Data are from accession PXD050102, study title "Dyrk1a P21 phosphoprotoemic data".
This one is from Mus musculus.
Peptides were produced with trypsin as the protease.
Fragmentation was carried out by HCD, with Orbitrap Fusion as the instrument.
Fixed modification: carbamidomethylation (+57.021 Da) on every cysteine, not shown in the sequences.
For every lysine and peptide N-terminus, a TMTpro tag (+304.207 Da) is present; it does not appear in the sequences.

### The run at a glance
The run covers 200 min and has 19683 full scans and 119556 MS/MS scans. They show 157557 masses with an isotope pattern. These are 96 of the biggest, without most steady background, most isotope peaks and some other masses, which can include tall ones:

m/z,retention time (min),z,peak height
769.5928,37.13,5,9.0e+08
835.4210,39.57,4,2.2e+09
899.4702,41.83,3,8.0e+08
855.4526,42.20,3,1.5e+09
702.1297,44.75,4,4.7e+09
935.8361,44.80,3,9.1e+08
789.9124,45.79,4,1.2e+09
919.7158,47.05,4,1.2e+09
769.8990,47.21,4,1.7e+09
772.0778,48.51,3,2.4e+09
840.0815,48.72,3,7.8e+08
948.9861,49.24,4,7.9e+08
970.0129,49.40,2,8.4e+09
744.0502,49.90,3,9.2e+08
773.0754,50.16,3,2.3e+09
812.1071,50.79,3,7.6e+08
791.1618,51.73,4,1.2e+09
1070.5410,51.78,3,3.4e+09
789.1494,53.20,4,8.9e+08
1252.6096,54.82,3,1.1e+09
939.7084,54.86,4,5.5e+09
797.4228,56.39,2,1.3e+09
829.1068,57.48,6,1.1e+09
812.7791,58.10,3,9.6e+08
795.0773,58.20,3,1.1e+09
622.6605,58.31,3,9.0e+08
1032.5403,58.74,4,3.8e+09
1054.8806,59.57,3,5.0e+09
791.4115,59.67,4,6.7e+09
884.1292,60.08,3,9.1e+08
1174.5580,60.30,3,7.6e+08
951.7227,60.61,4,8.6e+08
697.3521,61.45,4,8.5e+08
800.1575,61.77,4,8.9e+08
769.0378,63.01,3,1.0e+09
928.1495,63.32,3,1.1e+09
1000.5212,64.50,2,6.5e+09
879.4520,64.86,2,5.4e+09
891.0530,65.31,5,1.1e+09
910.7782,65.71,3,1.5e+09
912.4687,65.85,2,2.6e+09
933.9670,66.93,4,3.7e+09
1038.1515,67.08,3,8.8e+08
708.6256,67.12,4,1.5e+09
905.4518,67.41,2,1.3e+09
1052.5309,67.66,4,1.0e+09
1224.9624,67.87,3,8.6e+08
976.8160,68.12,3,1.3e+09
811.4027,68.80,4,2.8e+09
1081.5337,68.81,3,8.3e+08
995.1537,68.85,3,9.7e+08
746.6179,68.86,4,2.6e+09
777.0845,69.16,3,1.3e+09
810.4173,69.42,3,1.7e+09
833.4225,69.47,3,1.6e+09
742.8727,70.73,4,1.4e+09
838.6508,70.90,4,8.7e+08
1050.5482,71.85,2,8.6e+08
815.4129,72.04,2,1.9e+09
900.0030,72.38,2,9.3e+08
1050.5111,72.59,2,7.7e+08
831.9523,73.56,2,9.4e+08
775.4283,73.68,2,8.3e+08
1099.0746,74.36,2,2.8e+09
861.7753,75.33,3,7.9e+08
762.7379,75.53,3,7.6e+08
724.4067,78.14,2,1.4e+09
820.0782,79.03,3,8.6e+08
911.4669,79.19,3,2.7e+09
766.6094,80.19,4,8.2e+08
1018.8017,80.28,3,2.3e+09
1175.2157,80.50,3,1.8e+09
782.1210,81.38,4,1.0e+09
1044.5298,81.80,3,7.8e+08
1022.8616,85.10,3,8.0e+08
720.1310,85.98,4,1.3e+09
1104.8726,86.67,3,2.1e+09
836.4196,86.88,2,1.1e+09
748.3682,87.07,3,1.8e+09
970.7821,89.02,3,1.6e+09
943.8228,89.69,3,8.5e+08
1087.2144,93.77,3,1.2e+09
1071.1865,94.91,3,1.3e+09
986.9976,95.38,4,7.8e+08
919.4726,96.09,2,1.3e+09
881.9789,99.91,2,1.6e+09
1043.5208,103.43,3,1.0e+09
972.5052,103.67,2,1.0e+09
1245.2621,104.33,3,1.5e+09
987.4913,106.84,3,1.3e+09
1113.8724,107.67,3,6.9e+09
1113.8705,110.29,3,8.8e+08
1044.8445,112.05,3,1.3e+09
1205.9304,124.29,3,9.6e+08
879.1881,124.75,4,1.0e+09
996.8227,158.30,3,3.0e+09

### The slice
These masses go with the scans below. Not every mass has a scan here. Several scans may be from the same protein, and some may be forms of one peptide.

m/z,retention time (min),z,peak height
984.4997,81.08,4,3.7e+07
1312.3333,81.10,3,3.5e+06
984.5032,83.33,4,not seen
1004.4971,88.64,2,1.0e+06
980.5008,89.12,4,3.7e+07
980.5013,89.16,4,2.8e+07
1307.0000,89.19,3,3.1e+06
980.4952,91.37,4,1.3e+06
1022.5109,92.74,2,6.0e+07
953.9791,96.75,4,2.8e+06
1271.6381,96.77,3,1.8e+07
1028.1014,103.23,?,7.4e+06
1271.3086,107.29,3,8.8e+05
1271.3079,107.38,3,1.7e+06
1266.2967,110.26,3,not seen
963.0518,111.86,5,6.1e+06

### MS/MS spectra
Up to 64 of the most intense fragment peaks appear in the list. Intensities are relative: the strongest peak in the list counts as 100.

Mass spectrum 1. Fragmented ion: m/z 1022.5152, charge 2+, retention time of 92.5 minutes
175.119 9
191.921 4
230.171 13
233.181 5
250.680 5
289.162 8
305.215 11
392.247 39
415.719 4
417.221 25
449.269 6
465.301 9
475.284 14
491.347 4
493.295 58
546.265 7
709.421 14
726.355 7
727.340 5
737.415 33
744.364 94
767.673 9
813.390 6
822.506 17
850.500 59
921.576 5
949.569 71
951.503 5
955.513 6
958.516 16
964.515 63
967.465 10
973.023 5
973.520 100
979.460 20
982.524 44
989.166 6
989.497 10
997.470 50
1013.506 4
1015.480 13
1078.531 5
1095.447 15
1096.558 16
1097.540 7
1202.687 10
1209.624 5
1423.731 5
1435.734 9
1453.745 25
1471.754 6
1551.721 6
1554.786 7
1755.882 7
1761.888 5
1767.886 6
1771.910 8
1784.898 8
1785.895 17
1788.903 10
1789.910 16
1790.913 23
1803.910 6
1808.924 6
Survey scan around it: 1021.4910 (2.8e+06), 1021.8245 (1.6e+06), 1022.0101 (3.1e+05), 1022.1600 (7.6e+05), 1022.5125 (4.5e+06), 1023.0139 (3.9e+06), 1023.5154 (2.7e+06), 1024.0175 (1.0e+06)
Matched peaks:
y1 175.119
y3 289.162
y4 417.221
y5 546.265
y7 744.364
y10 1095.447
y14 1551.721
b1 392.247
b2 493.295
b4 737.415
b5 850.500
b6 949.569
y7-H2O 726.355
y7-NH3 727.340
y8-H3PO4 813.390
y10-H3PO4 997.470
y12-H3PO4 1209.624
y14-H3PO4 1453.745
y15-H3PO4 1554.786
b2-H2O 475.284
b15-H3PO4 1771.910
a2 465.301
a4 709.421
a5 822.506
a6 921.576
prec-H3PO4^2 973.520
prec-H2O^2 1013.506
whole tag 305.215
Likeliest peptide: STPFIVPSS(+79.97)PTEQGGR
Confidence in the match: 0.95
Runners-up: none
Source protein: TP53-binding protein 1 (Tp53bp1, P70399)

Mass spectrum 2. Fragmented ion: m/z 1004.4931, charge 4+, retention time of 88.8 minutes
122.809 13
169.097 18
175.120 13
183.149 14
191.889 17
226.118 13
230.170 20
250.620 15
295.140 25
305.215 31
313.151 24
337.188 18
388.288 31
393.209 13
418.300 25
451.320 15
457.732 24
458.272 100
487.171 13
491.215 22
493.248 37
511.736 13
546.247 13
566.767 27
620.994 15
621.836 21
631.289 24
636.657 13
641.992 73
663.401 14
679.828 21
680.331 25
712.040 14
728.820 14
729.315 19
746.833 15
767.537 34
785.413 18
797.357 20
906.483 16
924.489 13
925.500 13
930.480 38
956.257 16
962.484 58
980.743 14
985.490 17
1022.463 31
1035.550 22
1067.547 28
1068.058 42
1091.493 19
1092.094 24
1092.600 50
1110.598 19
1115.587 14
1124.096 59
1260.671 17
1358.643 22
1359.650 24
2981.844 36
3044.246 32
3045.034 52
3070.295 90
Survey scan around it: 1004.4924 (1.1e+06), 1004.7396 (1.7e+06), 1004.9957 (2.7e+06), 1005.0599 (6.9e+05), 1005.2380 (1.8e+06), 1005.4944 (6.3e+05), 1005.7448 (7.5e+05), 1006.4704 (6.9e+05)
Matched peaks:
y1 175.120
y4 458.272
y7 797.357
y9 1022.463
y9^2 511.736
y13^2 728.820
b1 418.300
b4 785.413
b4^2 393.209
b5^2 457.732
b6 985.490
b6^2 493.248
b7^2 566.767
b8^2 631.289
b11^2 962.484
b11^3 641.992
b13^2 1067.547
b13^3 712.040
b14^2 1124.096
y9-H3PO4 924.489
y10-H3PO4 1091.493
y10-H3PO4^2 546.247
y13-H3PO4 1358.643
y13-H3PO4^2 679.828
b14-NH3^2 1115.587
PA internal 169.097
QP internal 226.118
PSQ-H2O internal 295.140
PSQ internal 313.151
TEK internal 663.401
whole tag 305.215
y13-H3PO4^2 iso1 680.331
y9-H3PO4 iso1 925.500
b13^2 iso1 1068.058
y13-H3PO4 iso1 1359.650
Likeliest peptide: LHDDEAM(+15.99)ETEKPLLPSQPAVS(+79.97)PQAST(+79.97)PVSR
Confidence in the match: 0.75
Runners-up: LHDDEAM(+15.99)ETEKPLLPSQPAVS(+79.97)PQAS(+79.97)TPVSR (confidence 0.25)
The doubt is over which residue is modified.
Source protein: TP53-binding protein 1 (Tp53bp1, P70399)

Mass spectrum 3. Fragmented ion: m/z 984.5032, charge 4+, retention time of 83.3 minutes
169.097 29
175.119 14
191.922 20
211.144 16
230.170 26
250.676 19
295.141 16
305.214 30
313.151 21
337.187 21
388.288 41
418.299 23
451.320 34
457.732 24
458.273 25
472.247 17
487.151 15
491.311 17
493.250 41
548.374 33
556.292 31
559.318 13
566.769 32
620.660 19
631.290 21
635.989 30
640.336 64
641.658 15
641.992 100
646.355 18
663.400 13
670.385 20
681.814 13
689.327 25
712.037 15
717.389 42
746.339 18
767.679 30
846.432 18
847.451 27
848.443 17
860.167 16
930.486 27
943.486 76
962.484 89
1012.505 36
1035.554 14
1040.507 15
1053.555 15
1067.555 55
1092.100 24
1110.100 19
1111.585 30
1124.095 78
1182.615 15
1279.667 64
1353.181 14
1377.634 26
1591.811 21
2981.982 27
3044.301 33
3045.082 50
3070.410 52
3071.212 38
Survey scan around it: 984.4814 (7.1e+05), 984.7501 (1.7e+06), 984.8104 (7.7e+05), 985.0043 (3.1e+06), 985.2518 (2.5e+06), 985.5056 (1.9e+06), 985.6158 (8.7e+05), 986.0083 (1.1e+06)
Matched peaks:
y1 175.119
y4 458.273
y5 559.318
y6 646.355
y7 717.389
b1 418.299
b3 670.385
b5^2 457.732
b6^2 493.250
b7^2 566.769
b8^2 631.290
b9^2 681.814
b10^2 746.339
b11^2 962.484
b11^3 641.992
b13^2 1067.555
b13^3 712.037
b14^2 1124.095
PSQ-H2O internal 295.141
PSQ internal 313.151
TEK internal 663.400
whole tag 305.214
Likeliest peptide: LHDDEAM(+15.99)ETEKPLLPSQPAVS(+79.97)PQASTPVSR
Confidence in the match: 0.80
Runners-up: LHDDEAM(+15.99)ETEKPLLPS(+79.97)QPAVSPQASTPVSR (confidence 0.15)
The doubt is over which residue is modified.
Source protein: TP53-binding protein 1 (Tp53bp1, P70399)

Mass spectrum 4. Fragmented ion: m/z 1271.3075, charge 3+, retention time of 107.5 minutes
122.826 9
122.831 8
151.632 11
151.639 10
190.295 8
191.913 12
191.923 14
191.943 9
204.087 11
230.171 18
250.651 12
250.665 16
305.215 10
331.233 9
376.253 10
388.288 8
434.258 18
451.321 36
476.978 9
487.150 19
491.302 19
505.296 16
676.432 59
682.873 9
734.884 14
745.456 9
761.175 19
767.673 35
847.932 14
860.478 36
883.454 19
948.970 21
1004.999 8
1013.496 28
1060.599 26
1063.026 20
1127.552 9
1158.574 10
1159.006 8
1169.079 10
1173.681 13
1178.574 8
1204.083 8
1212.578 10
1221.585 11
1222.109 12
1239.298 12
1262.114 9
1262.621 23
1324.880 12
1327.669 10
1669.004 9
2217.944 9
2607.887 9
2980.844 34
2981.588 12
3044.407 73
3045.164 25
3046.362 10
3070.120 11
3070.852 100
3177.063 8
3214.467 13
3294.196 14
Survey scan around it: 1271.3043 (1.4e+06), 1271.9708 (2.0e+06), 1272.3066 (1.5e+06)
Matched peaks:
y1 451.321
y3 676.432
y7 1158.574
b1 434.258
b2 505.296
b11^2 948.970
b12^2 1013.496
b13^2 1063.026
b14^2 1127.552
b16^2 1221.585
b18^2 1327.669
y4-H3PO4 745.456
y5-H3PO4 860.478
y7-H3PO4 1060.599
y8-H3PO4 1173.681
b16-H2O^2 1212.578
b17-H2O^2 1262.114
b17-NH3^2 1262.621
whole tag 305.215
Likeliest peptide: EAPKEECPEAM(+15.99)EVETSVISIDS(+79.97)PQK
Confidence in the match: 0.99
Runners-up: none
Source protein: TP53-binding protein 1 (Tp53bp1, P70399)

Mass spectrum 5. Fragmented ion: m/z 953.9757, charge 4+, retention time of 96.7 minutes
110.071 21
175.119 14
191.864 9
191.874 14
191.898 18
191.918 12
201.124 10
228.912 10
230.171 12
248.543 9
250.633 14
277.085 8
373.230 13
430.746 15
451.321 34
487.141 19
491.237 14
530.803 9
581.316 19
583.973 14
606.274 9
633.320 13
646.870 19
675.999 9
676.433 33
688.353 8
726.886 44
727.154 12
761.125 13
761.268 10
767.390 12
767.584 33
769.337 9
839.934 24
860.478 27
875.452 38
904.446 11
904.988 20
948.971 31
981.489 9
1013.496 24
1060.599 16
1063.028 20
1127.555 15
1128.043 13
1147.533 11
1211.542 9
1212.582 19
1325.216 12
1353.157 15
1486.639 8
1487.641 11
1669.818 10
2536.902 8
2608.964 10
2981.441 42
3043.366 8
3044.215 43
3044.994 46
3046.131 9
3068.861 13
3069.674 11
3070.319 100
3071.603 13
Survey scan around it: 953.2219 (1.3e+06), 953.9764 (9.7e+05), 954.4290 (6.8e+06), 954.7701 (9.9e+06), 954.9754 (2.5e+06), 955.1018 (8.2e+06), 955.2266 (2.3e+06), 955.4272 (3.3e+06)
Matched peaks:
y1 451.321
y3 676.433
b6^2 646.870
b7^2 726.886
b9^2 839.934
b10^2 875.452
b11^2 948.971
b12^2 1013.496
b13^2 1063.028
b14^2 1127.555
y4-H3PO4^2 373.230
y5-H3PO4 860.478
y5-H3PO4^2 430.746
y7-H3PO4 1060.599
y7-H3PO4^2 530.803
b16-H2O^2 1212.582
Likeliest peptide: EAPKEECPEAM(+15.99)EVETSVISIDS(+79.97)PQK with an M+1 precursor
Confidence in the match: 0.99
Runners-up: none
Source protein: TP53-binding protein 1 (Tp53bp1, P70399)

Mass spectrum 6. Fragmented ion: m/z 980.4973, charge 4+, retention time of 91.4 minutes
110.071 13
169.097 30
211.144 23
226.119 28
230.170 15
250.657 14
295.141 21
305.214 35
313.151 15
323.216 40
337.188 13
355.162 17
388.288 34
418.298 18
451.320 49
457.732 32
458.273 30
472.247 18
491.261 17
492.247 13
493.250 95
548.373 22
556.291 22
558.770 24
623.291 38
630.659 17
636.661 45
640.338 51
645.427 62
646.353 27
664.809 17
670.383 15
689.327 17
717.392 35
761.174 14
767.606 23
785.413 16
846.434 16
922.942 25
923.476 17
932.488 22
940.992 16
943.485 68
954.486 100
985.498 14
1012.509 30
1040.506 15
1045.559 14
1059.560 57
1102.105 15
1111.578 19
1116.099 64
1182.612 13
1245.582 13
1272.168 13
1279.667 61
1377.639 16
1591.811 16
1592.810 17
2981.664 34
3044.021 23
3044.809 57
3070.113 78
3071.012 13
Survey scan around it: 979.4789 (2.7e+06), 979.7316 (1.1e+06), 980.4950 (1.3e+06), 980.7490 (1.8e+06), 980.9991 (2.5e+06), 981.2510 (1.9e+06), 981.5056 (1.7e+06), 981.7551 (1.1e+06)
Matched peaks:
y4 458.273
y6 646.353
y7 717.392
b1 418.298
b3 670.383
b4 785.413
b5^2 457.732
b6 985.498
b6^2 493.250
b7^2 558.770
b8 1245.582
b8^2 623.291
b11^2 954.486
b11^3 636.661
b13^2 1059.560
b14^2 1116.099
b17^2 1272.168
b9-H2O^2 664.809
b23-H2O^2 1592.810
PSQ-H2O internal 295.141
PSQ internal 313.151
immonium H 110.071
whole tag 305.214
Likeliest peptide: LHDDEAMETEKPLLPSQPAVS(+79.97)PQASTPVSR
Confidence in the match: 0.80
Runners-up: LHDDEAMETEKPLLPS(+79.97)QPAVSPQASTPVSR (confidence 0.05)
The doubt is over which residue is modified.
Source protein: TP53-binding protein 1 (Tp53bp1, P70399)

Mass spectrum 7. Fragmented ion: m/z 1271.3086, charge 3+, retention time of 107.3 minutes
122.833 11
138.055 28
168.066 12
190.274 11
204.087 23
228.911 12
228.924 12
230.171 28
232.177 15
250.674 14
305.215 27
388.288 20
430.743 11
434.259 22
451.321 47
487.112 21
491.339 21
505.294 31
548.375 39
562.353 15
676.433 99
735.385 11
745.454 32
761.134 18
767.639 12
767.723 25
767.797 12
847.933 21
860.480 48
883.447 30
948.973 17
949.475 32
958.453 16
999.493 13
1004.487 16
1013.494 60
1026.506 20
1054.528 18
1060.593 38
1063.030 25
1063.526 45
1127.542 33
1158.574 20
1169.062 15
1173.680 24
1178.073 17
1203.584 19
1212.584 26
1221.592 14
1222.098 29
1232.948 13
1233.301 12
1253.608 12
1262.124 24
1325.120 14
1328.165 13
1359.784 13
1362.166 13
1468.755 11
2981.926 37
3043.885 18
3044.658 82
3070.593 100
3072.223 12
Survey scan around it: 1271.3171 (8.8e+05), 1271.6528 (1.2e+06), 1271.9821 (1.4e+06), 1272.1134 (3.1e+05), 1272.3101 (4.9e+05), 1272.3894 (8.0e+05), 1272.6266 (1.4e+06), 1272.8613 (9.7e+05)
The same precursor as scan 4 and at about the same time. Shared peaks include that scan's b11^2, b12^2, b13^2, b14^2, b16^2, y1, y3 and y7.
Matched peaks:
y1 451.321
y3 676.433
y5 958.453
y7 1158.574
y20^2 1325.120
b1 434.259
b2 505.294
b11^2 948.973
b12^2 1013.494
b13^2 1063.030
b14^2 1127.542
b15^2 1178.073
b16^2 1221.592
y2-NH3 562.353
y4-H3PO4 745.454
y5-H3PO4 860.480
y5-H3PO4^2 430.743
y6-NH3 1054.528
y7-H3PO4 1060.593
y8-H3PO4 1173.680
y10-H3PO4 1359.784
y14-H2O^2 949.475
b12-H2O^2 1004.487
b15-H2O^2 1169.062
b16-H2O^2 1212.584
b17-H2O^2 1262.124
b19-H2O^2 1362.166
whole tag 305.215
b13^2 iso1 1063.526
b16^2 iso1 1222.098
Likeliest peptide: EAPKEECPEAM(+15.99)EVETSVISIDS(+79.97)PQK
Confidence in the match: 0.65
Runners-up: EAP(+15.99)KEECPEAMEVETSVISIDS(+79.97)PQK (confidence 0.30)
The doubt is over which residue is modified.
Source protein: TP53-binding protein 1 (Tp53bp1, P70399)

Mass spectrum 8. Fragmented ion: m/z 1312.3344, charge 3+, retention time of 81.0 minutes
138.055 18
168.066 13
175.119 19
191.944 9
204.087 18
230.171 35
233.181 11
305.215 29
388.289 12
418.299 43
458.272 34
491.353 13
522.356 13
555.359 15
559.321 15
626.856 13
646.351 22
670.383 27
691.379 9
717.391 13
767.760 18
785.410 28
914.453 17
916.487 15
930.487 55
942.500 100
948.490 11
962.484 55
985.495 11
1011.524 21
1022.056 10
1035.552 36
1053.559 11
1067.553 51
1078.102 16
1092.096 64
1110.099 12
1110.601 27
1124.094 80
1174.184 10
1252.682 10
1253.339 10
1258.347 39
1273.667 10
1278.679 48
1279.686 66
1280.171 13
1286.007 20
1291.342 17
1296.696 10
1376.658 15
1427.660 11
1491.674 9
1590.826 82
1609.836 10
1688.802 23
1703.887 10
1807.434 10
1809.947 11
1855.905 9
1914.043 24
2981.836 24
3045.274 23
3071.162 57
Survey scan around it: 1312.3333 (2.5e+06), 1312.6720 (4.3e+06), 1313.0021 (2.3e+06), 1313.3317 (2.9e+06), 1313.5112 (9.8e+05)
Matched peaks:
y1 175.119
y4 458.272
y5 559.321
y6 646.351
y7 717.391
y9 942.500
y13 1376.658
y16 1688.802
b1 418.299
b2 555.359
b3 670.383
b4 785.410
b5 914.453
b6 985.495
b10 1491.674
b11^2 962.484
b13^2 1067.553
b14^2 1124.094
b17^2 1280.171
y10-H3PO4 1011.524
y11-H3PO4 1110.601
y13-H3PO4 1278.679
y16-H3PO4 1590.826
y19-H3PO4 1914.043
b10-CH4SO 1427.660
whole tag 305.215
y13-H3PO4 iso1 1279.686
Likeliest peptide: LHDDEAM(+15.99)ETEKPLLPSQPAVS(+79.97)PQASTPVSR
Confidence in the match: 0.99
Runners-up: none
Source protein: TP53-binding protein 1 (Tp53bp1, P70399)

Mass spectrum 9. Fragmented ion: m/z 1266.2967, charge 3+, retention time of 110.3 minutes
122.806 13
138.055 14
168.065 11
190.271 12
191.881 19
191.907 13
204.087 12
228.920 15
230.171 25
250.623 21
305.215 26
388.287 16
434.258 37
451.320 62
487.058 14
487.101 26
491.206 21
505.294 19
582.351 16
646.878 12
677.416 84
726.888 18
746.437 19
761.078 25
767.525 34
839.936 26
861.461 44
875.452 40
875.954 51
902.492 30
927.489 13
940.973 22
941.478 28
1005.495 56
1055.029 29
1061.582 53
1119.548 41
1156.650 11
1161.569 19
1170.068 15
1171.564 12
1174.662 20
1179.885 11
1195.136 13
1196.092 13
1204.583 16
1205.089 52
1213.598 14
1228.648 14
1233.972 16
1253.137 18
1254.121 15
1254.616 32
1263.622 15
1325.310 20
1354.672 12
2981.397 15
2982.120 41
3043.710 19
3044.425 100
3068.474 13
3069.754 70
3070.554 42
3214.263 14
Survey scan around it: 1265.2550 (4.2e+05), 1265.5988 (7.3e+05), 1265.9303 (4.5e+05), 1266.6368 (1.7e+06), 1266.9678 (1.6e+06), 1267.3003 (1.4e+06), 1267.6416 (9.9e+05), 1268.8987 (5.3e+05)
Relative to scan 4, this peptide measures about 15.03 Da lighter. The peaks in common include scan 4's b1, b2 and y1.
Matched peaks:
y1 451.320
y3 677.416
b1 434.258
b2 505.294
b5^2 582.351
b7^2 726.888
b9^2 839.936
b10^2 875.452
b11^2 940.973
b12^2 1005.495
b13^2 1055.029
b14^2 1119.548
b15^2 1170.068
b16^2 1213.598
y4-H2O 746.437
y5-H2O 861.461
y7-H3PO4 1061.582
y8-H3PO4 1174.662
y9-NH3 1354.672
b15-NH3^2 1161.569
b16-H2O^2 1204.583
b17-H2O^2 1254.121
whole tag 305.215
b10^2 iso1 875.954
b11^2 iso1 941.478
b17-H2O^2 iso1 1254.616
Likeliest peptide: EAPKEECPEAMEVETSVIS(+79.97)IDSPQ(+0.98)K
Confidence in the match: 0.90
Runners-up: none
Source protein: TP53-binding protein 1 (Tp53bp1, P70399)

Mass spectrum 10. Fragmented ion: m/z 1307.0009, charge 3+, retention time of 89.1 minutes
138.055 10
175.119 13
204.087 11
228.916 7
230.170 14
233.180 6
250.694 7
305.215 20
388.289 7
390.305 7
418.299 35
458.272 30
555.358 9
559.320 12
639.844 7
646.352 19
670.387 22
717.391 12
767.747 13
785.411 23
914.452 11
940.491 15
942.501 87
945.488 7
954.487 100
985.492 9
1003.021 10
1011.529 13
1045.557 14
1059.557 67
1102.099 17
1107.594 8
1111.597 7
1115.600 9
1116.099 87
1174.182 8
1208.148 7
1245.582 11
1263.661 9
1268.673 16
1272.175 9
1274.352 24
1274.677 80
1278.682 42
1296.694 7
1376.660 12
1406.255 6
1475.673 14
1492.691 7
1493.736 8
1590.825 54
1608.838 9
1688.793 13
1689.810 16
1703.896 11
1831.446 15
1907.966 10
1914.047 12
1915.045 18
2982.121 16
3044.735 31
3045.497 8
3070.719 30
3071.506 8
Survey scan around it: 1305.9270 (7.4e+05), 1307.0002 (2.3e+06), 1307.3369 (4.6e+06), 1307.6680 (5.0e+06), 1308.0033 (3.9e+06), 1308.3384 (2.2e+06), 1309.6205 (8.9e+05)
Compared with scan 8, the neutral mass is about 16.00 Da lighter. The peaks in common include that scan's y1, y4, y5, y6, y7, y9, y13 and y16. Shifted by that mass, divided by the ion's charge: that scan's b10 to 1475.673, b11^2 to 954.487, b13^2 to 1059.557, b14^2 to 1116.099, b17^2 to 1272.175.
Matched peaks:
y1 175.119
y4 458.272
y5 559.320
y6 646.352
y7 717.391
y9 942.501
y13 1376.660
y16 1688.793
b1 418.299
b2 555.358
b3 670.387
b4 785.411
b5 914.452
b6 985.492
b8 1245.582
b10 1475.673
b11 1907.966
b11^2 954.487
b12^2 1003.021
b13^2 1059.557
b14^2 1116.099
b16^2 1208.148
b17^2 1272.175
y10-H3PO4 1011.529
y13-H3PO4 1278.682
y13-H3PO4^2 639.844
y16-H3PO4 1590.825
y17-H3PO4 1703.896
y19-H3PO4 1914.047
b11-H2O^2 945.488
b14-NH3^2 1107.594
b17-NH3^2 1263.661
a1 390.305
prec-H3PO4^3 1274.352
whole tag 305.215
prec-H3PO4^3 iso1 1274.677
y16 iso1 1689.810
y19-H3PO4 iso1 1915.045
Likeliest peptide: LHDDEAMETEKPLLPSQPAVS(+79.97)PQASTPVSR
Confidence in the match: 0.99
Runners-up: none
Source protein: TP53-binding protein 1 (Tp53bp1, P70399)

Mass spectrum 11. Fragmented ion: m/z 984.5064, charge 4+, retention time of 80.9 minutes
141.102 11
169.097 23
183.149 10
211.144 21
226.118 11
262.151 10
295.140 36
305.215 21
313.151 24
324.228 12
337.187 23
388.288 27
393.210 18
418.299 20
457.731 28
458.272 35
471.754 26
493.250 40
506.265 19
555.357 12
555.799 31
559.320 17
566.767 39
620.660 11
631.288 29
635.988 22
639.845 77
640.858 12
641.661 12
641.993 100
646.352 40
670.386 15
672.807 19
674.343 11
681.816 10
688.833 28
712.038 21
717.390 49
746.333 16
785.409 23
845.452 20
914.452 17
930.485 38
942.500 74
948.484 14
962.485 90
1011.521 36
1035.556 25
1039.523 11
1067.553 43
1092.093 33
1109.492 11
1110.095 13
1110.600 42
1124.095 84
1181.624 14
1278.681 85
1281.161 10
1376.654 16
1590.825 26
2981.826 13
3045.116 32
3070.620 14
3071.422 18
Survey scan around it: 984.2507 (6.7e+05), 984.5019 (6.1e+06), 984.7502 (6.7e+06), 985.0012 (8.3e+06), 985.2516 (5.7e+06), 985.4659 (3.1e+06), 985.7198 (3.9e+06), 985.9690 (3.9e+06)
The same neutral mass as scan 8, at another charge and at about the same time. The peaks in common include scan 8's b13^2, b14^2, y4, y5, y6, y7, y9 and y13.
Matched peaks:
y2 262.151
y4 458.272
y5 559.320
y6 646.352
y7 717.390
y8 845.452
y9 942.500
y9^2 471.754
y10 1109.492
y13 1376.654
y13^2 688.833
b1 418.299
b2 555.357
b3 670.386
b4 785.409
b4^2 393.210
b5 914.452
b5^2 457.731
b6^2 493.250
b7^2 566.767
b8^2 631.288
b9^2 681.816
b10^2 746.333
b11^2 962.485
b11^3 641.993
b12^3 674.343
b13^2 1067.553
b13^3 712.038
b14^2 1124.095
y10-H3PO4 1011.521
y10-H3PO4^2 506.265
y11-H3PO4 1110.600
y11-H3PO4^2 555.799
y12-H3PO4 1181.624
y13-H3PO4 1278.681
y13-H3PO4^2 639.845
y16-H3PO4 1590.825
b9-H2O^2 672.807
PA-CO internal 141.102
PA internal 169.097
PL-CO internal 183.149
PL internal 211.144
QP internal 226.118
PSQ-H2O internal 295.140
PSQ internal 313.151
PLL internal 324.228
whole tag 305.215
Likeliest peptide: LHDDEAM(+15.99)ETEKPLLPSQPAVS(+79.97)PQASTPVSR
Confidence in the match: 0.99
Runners-up: none
Source protein: TP53-binding protein 1 (Tp53bp1, P70399)

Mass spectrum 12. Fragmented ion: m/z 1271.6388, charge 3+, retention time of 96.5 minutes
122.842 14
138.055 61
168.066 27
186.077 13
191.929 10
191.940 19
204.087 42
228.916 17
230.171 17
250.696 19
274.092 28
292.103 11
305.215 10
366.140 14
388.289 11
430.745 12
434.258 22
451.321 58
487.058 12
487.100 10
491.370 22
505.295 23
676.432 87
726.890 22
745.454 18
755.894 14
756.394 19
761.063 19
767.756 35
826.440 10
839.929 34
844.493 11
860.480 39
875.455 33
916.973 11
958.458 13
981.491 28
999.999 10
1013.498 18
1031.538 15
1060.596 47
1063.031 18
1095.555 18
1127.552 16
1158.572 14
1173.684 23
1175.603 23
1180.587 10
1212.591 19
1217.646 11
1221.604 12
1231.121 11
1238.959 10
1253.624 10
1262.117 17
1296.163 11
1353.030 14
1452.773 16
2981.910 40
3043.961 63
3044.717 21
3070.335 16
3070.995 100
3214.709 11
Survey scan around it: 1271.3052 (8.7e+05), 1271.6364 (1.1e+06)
Matched peaks:
y1 451.321
y3 676.432
y5 958.458
y7 1158.572
y18^2 1180.587
b1 434.258
b2 505.295
b7 1452.773
b7^2 726.890
b9^2 839.929
b10^2 875.455
b12^2 1013.498
b13^2 1063.031
b14^2 1127.552
b16^2 1221.604
y4-H3PO4 745.454
y5-H3PO4 860.480
y5-H3PO4^2 430.745
y7-H3PO4 1060.596
y8-H3PO4 1173.684
b16-H2O^2 1212.591
b17-H2O^2 1262.117
whole tag 305.215
Likeliest peptide: EAPKEECPEAM(+15.99)EVETSVISIDS(+79.97)PQK with an M+1 precursor
Confidence in the match: 0.99
Runners-up: none
Source protein: TP53-binding protein 1 (Tp53bp1, P70399)

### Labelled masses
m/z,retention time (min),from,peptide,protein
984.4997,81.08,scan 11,LHDDEAM(+15.99)ETEKPLLPSQPAVS(+79.97)PQASTPVSR,Tp53bp1
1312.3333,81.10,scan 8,LHDDEAM(+15.99)ETEKPLLPSQPAVS(+79.97)PQASTPVSR,Tp53bp1
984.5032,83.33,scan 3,LHDDEAM(+15.99)ETEKPLLPSQPAVS(+79.97)PQASTPVSR (site uncertain),Tp53bp1
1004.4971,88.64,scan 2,LHDDEAM(+15.99)ETEKPLLPSQPAVS(+79.97)PQAST(+79.97)PVSR (site uncertain),Tp53bp1
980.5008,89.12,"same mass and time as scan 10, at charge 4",LHDDEAMETEKPLLPSQPAVS(+79.97)PQASTPVSR,Tp53bp1
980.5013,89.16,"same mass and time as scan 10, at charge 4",LHDDEAMETEKPLLPSQPAVS(+79.97)PQASTPVSR,Tp53bp1
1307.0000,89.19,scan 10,LHDDEAMETEKPLLPSQPAVS(+79.97)PQASTPVSR,Tp53bp1
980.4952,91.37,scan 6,LHDDEAMETEKPLLPSQPAVS(+79.97)PQASTPVSR (site uncertain),Tp53bp1
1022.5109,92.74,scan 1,STPFIVPSS(+79.97)PTEQGGR,Tp53bp1
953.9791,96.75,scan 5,EAPKEECPEAM(+15.99)EVETSVISIDS(+79.97)PQK with an M+1 precursor,Tp53bp1
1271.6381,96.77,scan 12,EAPKEECPEAM(+15.99)EVETSVISIDS(+79.97)PQK with an M+1 precursor,Tp53bp1
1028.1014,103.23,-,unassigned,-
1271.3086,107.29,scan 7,EAPKEECPEAM(+15.99)EVETSVISIDS(+79.97)PQK (site uncertain),Tp53bp1
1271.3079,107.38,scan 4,EAPKEECPEAM(+15.99)EVETSVISIDS(+79.97)PQK,Tp53bp1
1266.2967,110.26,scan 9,EAPKEECPEAMEVETSVIS(+79.97)IDSPQ(+0.98)K,Tp53bp1
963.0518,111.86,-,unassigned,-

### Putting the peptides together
- Scans 1, 2, 3, 4, 5, 6, 7, 8, 9, 10, 11 and 12: 3 peptides of TP53-binding protein 1 (Tp53bp1, P70399). These scans cover residues 374-389, 409-438 and 698-722 of its 1969 residues.